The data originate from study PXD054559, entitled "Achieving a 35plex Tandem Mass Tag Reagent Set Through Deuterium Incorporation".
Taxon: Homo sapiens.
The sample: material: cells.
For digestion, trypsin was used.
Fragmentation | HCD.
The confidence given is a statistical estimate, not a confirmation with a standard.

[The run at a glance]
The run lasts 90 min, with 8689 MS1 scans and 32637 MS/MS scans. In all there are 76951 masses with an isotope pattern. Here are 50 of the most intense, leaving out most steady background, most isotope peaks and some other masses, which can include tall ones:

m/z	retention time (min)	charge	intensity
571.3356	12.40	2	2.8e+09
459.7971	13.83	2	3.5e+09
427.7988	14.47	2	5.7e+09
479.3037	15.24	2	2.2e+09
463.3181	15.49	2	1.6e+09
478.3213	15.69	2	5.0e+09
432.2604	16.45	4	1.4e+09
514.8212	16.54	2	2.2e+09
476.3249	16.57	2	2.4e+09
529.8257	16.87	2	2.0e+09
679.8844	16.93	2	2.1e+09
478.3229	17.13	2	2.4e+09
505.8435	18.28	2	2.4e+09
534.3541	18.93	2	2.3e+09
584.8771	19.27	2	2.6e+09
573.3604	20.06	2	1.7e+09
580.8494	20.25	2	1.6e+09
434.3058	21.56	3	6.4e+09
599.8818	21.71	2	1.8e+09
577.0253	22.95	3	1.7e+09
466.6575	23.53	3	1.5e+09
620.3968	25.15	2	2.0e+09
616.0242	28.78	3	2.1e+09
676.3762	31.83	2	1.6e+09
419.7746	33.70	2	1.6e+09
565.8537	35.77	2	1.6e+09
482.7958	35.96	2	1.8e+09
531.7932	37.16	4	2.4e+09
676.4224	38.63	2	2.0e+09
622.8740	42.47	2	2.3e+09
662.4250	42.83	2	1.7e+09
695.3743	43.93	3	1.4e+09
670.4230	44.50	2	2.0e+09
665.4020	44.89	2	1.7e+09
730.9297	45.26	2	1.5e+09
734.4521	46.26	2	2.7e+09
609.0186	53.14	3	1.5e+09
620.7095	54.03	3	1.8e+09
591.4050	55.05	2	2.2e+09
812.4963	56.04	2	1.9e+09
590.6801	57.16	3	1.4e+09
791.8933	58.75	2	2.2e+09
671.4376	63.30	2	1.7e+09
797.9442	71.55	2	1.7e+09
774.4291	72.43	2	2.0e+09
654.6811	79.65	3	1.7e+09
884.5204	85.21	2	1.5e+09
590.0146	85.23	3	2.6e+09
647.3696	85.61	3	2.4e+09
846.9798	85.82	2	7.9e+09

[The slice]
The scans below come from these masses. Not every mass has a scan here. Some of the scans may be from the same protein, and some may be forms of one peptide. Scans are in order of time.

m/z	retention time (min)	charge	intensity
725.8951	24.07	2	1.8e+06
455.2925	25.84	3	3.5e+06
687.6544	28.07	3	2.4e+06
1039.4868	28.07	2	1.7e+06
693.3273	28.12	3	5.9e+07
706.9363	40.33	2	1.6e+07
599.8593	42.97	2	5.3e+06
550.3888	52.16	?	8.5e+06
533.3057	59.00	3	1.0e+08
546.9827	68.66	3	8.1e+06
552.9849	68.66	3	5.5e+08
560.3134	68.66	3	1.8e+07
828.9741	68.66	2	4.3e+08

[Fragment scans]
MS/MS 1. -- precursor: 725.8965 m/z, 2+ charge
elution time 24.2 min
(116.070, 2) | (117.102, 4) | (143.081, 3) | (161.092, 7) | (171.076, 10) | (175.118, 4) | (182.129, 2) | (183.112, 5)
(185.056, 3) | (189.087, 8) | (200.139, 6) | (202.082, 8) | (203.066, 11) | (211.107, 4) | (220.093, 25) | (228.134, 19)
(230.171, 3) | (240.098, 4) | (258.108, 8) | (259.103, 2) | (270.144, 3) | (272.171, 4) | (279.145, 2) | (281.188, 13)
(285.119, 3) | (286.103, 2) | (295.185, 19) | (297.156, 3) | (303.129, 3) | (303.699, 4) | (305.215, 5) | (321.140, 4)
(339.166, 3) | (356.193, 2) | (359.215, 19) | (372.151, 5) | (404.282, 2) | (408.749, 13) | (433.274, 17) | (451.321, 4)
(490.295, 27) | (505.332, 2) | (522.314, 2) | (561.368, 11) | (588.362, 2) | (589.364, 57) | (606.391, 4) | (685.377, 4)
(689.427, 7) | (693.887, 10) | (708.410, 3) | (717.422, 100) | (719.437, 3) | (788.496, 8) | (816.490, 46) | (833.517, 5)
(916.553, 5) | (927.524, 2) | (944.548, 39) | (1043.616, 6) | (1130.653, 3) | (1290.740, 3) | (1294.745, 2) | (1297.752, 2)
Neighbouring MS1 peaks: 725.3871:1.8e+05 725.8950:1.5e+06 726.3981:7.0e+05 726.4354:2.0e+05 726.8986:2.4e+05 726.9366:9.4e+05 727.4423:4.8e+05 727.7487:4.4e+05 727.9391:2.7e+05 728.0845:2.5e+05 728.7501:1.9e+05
Hits:
1. (tmtpro)-QGVQVQVSTSN, probability 99%
Annotation: int(ST-CO) (161.092) | int(ST-H2O) (171.076) | int(ST) (189.087) | int(VQ-CO) (200.139) | y2-H2O (202.082) | y2-NH3 (203.066) | y2 (220.093) | int(VQ) (228.134) | y3-H2O (303.129) | intact tag (305.215) | y3 (321.140) | int(QVQ) (356.193) | b1 (433.274) | b2 (490.295) | a3 (561.368) | b3 (589.364) | a4 (689.427) | b4 (717.422) | a5 (788.496) | b5 (816.490) | a6 (916.553) | b6-NH3 (927.524) | b6 (944.548) | b7 (1043.616) | b8 (1130.653)

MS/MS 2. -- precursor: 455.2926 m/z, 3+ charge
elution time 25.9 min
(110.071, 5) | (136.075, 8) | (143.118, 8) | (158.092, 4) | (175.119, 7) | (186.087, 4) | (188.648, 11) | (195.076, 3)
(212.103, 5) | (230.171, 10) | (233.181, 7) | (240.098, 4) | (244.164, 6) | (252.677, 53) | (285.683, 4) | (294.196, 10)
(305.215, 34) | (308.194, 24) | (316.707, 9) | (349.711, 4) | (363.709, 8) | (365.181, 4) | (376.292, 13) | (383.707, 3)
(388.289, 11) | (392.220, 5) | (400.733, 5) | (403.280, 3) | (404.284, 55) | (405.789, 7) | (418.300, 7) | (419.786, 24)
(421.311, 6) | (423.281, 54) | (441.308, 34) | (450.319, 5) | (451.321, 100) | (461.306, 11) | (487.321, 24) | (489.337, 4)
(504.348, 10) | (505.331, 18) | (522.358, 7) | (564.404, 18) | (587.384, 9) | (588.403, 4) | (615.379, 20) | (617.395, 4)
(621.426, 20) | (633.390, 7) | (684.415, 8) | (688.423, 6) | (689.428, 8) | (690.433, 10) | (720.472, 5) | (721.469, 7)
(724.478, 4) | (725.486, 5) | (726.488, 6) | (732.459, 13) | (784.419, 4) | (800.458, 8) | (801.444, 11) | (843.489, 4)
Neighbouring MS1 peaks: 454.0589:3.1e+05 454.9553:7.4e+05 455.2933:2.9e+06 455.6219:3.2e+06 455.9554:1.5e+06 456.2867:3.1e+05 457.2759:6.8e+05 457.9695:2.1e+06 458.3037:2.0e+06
Hits: no reliable match

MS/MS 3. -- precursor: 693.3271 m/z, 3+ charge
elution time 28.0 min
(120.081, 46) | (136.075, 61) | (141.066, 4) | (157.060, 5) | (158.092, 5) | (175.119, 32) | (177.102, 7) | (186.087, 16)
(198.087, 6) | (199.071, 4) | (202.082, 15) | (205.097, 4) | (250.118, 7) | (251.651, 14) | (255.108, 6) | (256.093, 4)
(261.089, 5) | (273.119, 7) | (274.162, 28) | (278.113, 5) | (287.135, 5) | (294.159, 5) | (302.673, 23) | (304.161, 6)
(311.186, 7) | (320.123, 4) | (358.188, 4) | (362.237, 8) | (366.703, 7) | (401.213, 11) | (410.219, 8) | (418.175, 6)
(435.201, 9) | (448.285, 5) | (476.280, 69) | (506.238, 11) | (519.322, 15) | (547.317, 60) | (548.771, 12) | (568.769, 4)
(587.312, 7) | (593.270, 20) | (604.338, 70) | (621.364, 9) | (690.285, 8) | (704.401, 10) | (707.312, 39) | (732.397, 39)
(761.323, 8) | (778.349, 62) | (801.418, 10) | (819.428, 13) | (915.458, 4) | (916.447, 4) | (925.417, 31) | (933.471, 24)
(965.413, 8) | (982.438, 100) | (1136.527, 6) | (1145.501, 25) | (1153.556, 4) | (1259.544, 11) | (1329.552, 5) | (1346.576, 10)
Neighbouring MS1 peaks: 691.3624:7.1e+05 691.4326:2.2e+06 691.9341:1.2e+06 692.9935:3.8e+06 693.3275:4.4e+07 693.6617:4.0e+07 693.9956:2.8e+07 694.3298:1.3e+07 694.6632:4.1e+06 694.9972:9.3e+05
Hits:
1. (tmtpro)-GNAGQSNYGFANSAMER, probability 99%
Annotation: F immonium (120.081) | Y immonium (136.075) | y1-NH3 (158.092) | y1 (175.119) | int(GF-CO) (177.102) | int(NA) (186.087) | int(SN) (202.082) | int(GF) (205.097) | int(NY-CO) (250.118) | int(GQS-H2O) (255.108) | int(ME) (261.089) | int(GQS) (273.119) | int(NY) (278.113) | y2-NH3 (287.135) | y2 (304.161) | b1 (362.237) | y3-NH3 (418.175) | y3 (435.201) | a2 (448.285) | b2 (476.280) | y4 (506.238) | a3 (519.322) | b3 (547.317) | b4-NH3 (587.312) | y5 (593.270) | b4 (604.338) | y6-NH3 (690.285) | a5 (704.401) | y6 (707.312) | b5 (732.397) | y7-NH3 (761.323) | y7 (778.349) | b6-H2O (801.418) | b6 (819.428) | b7-H2O (915.458) | b7-NH3 (916.447) | y8 (925.417) | b7 (933.471) | y9-NH3 (965.413) | y9 (982.438) | b9-NH3 (1136.527) | y10 (1145.501) | b9 (1153.556) | y11 (1259.544) | y12-NH3 (1329.552) | y12 (1346.576)

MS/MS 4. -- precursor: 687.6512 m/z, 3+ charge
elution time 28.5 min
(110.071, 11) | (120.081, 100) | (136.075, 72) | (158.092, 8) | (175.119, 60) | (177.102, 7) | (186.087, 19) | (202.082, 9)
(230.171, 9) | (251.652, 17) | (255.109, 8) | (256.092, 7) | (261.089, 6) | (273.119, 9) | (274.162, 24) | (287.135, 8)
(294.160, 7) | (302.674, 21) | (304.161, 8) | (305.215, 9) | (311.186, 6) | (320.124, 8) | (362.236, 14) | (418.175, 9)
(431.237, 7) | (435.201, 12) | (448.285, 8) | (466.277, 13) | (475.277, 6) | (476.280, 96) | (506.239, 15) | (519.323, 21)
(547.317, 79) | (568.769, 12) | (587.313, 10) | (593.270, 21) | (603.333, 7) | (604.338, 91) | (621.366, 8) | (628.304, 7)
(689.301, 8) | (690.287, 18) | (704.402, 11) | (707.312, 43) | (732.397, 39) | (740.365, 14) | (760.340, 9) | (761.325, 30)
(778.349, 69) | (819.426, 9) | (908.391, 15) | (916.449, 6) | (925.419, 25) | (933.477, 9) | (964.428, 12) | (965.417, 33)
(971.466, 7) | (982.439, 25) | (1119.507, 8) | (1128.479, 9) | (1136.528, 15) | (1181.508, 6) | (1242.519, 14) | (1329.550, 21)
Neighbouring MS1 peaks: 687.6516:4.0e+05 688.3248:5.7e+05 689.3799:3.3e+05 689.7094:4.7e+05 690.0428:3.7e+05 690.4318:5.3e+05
Against scan 3, this peptide measures about 17.03 Da lighter. The peaks in common include scan 3's y2, y3, y4, y5, y6, y7, y8 and y9. Shifted by that mass: that scan's b7 to 916.449, b9 to 1136.528, y11 to 1242.519, y12 to 1329.550.
Hits:
1. (tmtpro)-GNAGQSN(-nh3)YGFANSAMER, probability 65%
Annotation: F immonium (120.081) | Y immonium (136.075) | y1-NH3 (158.092) | y1 (175.119) | int(NA) (186.087) | int(NS) (202.082) | int(GQS-H2O) (255.109) | int(ME) (261.089) | int(GQS) (273.119) | y2-NH3 (287.135) | y2 (304.161) | intact tag (305.215) | b1 (362.236) | y3-NH3 (418.175) | y3 (435.201) | a2 (448.285) | b2 (476.280) | y4 (506.239) | a3 (519.323) | b3 (547.317) | b4-NH3 (587.313) | y5 (593.270) | b4 (604.338) | y6-H2O (689.301) | y6-NH3 (690.287) | a5 (704.402) | y6 (707.312) | b5 (732.397) | y7-H2O (760.340) | y7-NH3 (761.325) | y7 (778.349) | b6 (819.426) | y8-NH3 (908.391) | b7 (916.449) | y8 (925.419) | y9-H2O (964.428) | y9-NH3 (965.417) | y9 (982.439) | b9-NH3 (1119.507) | y10-NH3 (1128.479) | b9 (1136.528) | y11 (1242.519) | y12 (1329.550)

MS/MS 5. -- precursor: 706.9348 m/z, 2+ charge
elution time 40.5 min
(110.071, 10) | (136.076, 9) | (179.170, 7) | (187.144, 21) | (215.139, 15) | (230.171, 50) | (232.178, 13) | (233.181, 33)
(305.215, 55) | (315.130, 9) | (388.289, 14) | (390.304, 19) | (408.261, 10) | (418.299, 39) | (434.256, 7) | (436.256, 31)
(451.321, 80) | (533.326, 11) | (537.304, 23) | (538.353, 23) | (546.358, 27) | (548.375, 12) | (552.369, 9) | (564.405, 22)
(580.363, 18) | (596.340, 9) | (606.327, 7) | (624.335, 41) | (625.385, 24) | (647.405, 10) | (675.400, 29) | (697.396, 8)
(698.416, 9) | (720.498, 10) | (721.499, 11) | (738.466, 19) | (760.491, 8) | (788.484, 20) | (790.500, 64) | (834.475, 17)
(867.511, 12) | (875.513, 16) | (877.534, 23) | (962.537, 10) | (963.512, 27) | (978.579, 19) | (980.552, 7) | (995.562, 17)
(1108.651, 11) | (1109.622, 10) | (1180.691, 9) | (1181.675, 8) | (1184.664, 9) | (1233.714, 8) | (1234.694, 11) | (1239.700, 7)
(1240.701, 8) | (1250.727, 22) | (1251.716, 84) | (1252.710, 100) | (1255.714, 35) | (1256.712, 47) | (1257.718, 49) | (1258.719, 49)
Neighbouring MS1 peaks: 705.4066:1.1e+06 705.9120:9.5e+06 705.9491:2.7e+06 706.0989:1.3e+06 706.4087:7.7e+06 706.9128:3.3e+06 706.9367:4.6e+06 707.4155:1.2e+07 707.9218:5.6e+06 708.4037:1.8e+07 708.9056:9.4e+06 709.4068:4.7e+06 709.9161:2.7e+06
Hits:
1. (tmtpro)-LQELSSK(tmtpro), probability 99%
Annotation: intact tag (305.215) | a1 (390.304) | b1 (418.299) | y5^2+ (434.256) | y1 (451.321) | y2 (538.353) | b2 (546.358) | y3 (625.385) | a3 (647.405) | b3 (675.400) | parent-NH3^2+ (698.416) | y4 (738.466) | a4 (760.491) | b4 (788.484) | y5 (867.511) | b5 (875.513) | y6 (995.562)

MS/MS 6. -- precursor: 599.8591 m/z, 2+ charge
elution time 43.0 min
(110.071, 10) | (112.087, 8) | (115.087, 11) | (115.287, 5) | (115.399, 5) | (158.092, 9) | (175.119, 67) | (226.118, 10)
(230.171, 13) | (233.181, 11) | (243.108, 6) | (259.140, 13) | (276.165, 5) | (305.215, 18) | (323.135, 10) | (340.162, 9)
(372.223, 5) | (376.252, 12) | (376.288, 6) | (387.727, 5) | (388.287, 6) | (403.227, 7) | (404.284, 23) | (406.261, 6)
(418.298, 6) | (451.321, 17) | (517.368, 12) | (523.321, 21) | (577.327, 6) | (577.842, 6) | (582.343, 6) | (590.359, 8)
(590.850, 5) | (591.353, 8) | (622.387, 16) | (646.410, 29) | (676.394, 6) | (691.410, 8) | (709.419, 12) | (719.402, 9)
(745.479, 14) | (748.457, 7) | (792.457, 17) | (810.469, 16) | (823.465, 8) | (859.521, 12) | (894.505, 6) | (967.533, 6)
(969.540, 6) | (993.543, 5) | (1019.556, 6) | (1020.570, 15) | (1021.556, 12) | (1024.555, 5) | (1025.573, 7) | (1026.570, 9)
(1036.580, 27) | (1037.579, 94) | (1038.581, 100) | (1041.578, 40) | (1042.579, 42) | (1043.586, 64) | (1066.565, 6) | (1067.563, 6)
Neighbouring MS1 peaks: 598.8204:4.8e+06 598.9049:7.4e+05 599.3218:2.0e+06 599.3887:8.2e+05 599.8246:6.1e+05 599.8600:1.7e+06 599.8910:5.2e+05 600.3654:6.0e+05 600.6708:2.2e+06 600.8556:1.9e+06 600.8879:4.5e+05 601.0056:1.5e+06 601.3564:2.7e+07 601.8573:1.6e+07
Hits:
1. (tmtpro)-AFVSTLTR, probability 99%
Annotation: R-NH3 immonium (112.087) | y1-NH3 (158.092) | y1 (175.119) | y2-NH3 (259.140) | y2 (276.165) | intact tag (305.215) | y3-NH3 (372.223) | b1 (376.252) | y7-H2O^2+ (403.227) | b2 (523.321) | y5 (577.327) | parent-H2O^2+ (590.850) | parent-NH3^2+ (591.353) | b3 (622.387) | y6 (676.394) | b4-H2O (691.410) | b4 (709.419) | b5-H2O (792.457) | b5 (810.469) | y7 (823.465)

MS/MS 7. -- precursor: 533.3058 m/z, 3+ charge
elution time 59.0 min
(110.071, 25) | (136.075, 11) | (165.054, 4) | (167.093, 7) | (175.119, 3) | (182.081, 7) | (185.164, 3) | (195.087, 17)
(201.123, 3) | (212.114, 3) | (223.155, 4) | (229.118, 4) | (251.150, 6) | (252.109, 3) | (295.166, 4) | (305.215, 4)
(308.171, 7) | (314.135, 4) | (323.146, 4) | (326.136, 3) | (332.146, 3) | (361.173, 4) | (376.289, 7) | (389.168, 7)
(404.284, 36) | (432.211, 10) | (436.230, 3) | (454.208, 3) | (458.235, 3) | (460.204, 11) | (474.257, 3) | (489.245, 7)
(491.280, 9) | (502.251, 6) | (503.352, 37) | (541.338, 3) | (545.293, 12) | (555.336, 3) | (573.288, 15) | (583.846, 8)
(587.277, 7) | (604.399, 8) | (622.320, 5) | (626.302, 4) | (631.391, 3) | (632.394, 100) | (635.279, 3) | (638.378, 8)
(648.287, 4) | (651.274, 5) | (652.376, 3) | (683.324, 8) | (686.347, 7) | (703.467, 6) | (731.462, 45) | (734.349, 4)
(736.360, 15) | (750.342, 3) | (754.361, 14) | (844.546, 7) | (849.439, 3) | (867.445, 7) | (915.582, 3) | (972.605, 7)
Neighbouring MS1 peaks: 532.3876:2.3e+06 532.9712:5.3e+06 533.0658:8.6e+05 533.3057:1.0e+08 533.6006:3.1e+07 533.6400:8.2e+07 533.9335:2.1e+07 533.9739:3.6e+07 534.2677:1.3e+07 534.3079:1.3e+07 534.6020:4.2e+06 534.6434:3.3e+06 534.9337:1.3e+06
Hits:
1. (tmtpro)-VVEVLAGHGHLY, probability 99%
Annotation: H immonium (110.071) | Y immonium (136.075) | int(GH-CO) (167.093) | y1 (182.081) | int(GH) (195.087) | int(VE-CO) (201.123) | int(HL-CO) (223.155) | int(VE) (229.118) | int(HL) (251.150) | int(GHG) (252.109) | y2 (295.166) | intact tag (305.215) | int(GHL) (308.171) | int(AGHG) (323.146) | int(HGH) (332.146) | a1 (376.289) | int(GHGH) (389.168) | b1 (404.284) | y4 (489.245) | b2 (503.352) | b8^2+ (555.336) | b9^2+ (583.846) | a3 (604.399) | y5 (626.302) | b3 (632.394) | b10^2+ (652.376) | y6 (683.324) | a4 (703.467) | b4 (731.462) | y7 (754.361) | b5 (844.546) | y8 (867.445) | b6 (915.582) | b7 (972.605)

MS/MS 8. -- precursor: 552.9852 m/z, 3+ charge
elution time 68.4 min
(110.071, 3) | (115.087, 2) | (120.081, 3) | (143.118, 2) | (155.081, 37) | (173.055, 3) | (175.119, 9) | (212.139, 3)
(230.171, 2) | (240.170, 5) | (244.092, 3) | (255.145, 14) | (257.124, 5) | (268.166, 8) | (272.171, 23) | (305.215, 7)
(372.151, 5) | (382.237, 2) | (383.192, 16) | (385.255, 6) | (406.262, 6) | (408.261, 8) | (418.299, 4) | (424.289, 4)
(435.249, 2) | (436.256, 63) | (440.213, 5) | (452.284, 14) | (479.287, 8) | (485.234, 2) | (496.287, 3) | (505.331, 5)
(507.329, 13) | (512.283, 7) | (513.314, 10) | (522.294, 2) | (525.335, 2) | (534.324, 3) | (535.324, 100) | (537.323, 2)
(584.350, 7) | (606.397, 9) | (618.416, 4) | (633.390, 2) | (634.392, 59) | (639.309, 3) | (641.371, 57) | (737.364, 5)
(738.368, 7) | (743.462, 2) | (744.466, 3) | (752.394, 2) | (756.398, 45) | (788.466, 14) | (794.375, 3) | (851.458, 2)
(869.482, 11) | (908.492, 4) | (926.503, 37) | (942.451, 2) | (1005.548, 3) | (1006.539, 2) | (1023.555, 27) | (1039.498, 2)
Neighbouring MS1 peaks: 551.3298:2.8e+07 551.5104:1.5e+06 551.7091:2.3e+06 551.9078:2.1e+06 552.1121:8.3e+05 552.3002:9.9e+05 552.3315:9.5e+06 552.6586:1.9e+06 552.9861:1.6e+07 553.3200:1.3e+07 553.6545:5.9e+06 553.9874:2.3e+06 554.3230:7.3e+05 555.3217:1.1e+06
Hits:
1. (tmtpro)-MVVPGLDGAQIPR, probability 99%
Annotation: int(PG) (155.081) | int(DG) (173.055) | y1 (175.119) | int(DGA) (244.092) | y2-NH3 (255.145) | int(GAQ) (257.124) | int(PGL) (268.166) | y2 (272.171) | intact tag (305.215) | int(DGAQ) (372.151) | int(PGLD) (383.192) | y3 (385.255) | a1 (408.261) | y8^2+ (435.249) | b1 (436.256) | int(PGLDG) (440.213) | y4-NH3 (496.287) | a2 (507.329) | y10^2+ (512.283) | y4 (513.314) | b2 (535.324) | y5 (584.350) | a3 (606.397) | b3 (634.392) | y6 (641.371) | y7 (756.398) | b5 (788.466) | y8 (869.482) | y9-H2O (908.492) | y9 (926.503) | y10-H2O (1005.548) | y10-NH3 (1006.539) | y10 (1023.555)

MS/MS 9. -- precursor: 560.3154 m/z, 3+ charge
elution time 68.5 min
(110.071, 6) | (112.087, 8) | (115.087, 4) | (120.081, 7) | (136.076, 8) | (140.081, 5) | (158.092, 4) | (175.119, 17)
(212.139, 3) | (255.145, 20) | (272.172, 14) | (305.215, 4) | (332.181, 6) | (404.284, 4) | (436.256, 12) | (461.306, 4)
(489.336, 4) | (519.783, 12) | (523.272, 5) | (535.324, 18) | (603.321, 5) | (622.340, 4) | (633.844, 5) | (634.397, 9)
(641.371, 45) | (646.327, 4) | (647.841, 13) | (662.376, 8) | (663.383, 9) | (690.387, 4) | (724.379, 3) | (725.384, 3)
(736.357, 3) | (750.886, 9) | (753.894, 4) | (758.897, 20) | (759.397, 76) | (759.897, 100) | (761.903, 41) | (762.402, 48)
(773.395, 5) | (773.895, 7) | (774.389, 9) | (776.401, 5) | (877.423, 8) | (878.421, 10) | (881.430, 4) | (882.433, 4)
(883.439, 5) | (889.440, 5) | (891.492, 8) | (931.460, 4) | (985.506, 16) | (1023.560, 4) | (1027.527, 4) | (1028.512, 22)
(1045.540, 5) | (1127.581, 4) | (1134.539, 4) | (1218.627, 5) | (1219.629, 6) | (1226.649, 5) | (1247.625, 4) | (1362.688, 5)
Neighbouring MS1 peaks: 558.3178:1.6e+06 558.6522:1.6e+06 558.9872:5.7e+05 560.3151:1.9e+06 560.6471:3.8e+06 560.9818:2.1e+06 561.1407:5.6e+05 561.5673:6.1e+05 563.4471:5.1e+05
Compared with scan 8, this peptide measures about 21.99 Da heavier. Shared peaks include that scan's b1, b2, b3, y1, y2 and y6. Shifted by that mass, divided by the ion's charge: scan 8's y10 to 1045.540, y10^2+ to 523.272.
Hits:
1. (tmtpro)-MVVPGLDGAQIPR, carrying a sodium ion in place of a proton (+21.982 Da) at an undetermined site, probability 90%
Annotation: R-NH3 immonium (112.087) | y1-NH3 (158.092) | y1 (175.119) | y2-NH3 (255.145) | y2 (272.172) | intact tag (305.215) | b1 (436.256) | y10^2+ (523.272) | b2 (535.324) | y12^2+ (622.340) | b3 (634.397) | y6 (641.371) | y9-NH3 (931.460) | y10-H2O (1027.527) | y10-NH3 (1028.512) | y10 (1045.540) | y11-NH3 (1127.581) | y12-NH3 (1226.649)

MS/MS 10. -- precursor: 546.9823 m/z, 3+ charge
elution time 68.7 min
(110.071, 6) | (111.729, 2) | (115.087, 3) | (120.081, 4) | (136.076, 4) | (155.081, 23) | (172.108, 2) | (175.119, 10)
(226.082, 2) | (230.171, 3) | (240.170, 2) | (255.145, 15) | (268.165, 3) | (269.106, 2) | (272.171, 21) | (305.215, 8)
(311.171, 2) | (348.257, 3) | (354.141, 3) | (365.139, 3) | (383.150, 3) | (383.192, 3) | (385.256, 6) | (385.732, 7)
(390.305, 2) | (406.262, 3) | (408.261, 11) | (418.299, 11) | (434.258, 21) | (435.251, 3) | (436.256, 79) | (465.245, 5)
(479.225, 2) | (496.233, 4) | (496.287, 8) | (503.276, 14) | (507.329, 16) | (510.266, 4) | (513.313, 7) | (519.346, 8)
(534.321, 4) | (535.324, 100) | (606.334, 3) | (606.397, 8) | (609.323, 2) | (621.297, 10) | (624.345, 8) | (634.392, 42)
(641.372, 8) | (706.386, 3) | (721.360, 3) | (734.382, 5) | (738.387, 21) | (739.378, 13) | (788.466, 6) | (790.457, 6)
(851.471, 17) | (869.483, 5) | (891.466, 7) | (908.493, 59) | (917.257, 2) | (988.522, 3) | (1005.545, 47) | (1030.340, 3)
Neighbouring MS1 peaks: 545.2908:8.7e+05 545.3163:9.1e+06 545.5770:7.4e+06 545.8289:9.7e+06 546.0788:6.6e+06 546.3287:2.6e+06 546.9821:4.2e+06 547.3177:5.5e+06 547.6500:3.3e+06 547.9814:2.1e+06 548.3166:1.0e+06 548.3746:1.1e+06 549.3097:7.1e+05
Against scan 8, this peptide measures about 18.01 Da lighter. Shared peaks include that scan's b2, b3, b5, y1, y2, y3, y4 and y6. Moved by the same mass, divided by the ion's charge: that scan's y7 to 738.387, y8 to 851.471, y9 to 908.493, y10 to 1005.545, y10^2+ to 503.276.
Hits:
1. (tmtpro)-MVVPGLD(-h2o)GAQIPR, probability 90%
Annotation: int(PG) (155.081) | y1 (175.119) | int(D(-h2o)GA) (226.082) | y2-NH3 (255.145) | int(PGL) (268.165) | y2 (272.171) | intact tag (305.215) | int(D(-h2o)GAQ) (354.141) | y3 (385.256) | a1 (408.261) | b1 (436.256) | y4-NH3 (496.287) | y10^2+ (503.276) | a2 (507.329) | y4 (513.313) | b2 (535.324) | a3 (606.397) | y6-NH3 (624.345) | b3 (634.392) | y6 (641.372) | y7-NH3 (721.360) | y7 (738.387) | b5 (788.466) | y8 (851.471) | y9-NH3 (891.466) | y9 (908.493) | y10-NH3 (988.522) | y10 (1005.545)

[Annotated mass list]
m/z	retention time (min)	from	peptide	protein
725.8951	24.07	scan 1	(tmtpro)-QGVQVQVSTSN	FASN
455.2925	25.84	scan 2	unknown	-
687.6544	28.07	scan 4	(tmtpro)-GNAGQSN(-nh3)YGFANSAMER (uncertain)	FASN, if the peptide is right
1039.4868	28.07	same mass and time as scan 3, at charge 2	(tmtpro)-GNAGQSNYGFANSAMER	FASN
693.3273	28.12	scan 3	(tmtpro)-GNAGQSNYGFANSAMER	FASN
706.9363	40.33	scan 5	(tmtpro)-LQELSSK(tmtpro)	FASN
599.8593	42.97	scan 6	(tmtpro)-AFVSTLTR	FASN
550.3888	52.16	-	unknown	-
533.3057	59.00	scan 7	(tmtpro)-VVEVLAGHGHLY	FASN
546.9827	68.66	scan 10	(tmtpro)-MVVPGLD(-h2o)GAQIPR	FASN
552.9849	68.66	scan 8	(tmtpro)-MVVPGLDGAQIPR	FASN
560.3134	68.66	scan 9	(tmtpro)-MVVPGLDGAQIPR with a sodium ion in place of a proton (+21.982 Da) (unlocalised)	FASN
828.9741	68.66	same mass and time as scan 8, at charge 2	(tmtpro)-MVVPGLDGAQIPR	FASN

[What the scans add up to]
- Scans 1, 3, 5, 6, 7, 8, 9 and 10: 6 peptides of Fatty acid synthase (FASN, P49327). These scans cover residues 1159-1171, 1242-1253, 1531-1538, 1935-1945, 2027-2043 and 2187-2193 of its 2511 residues. Scan 4 may belong here too.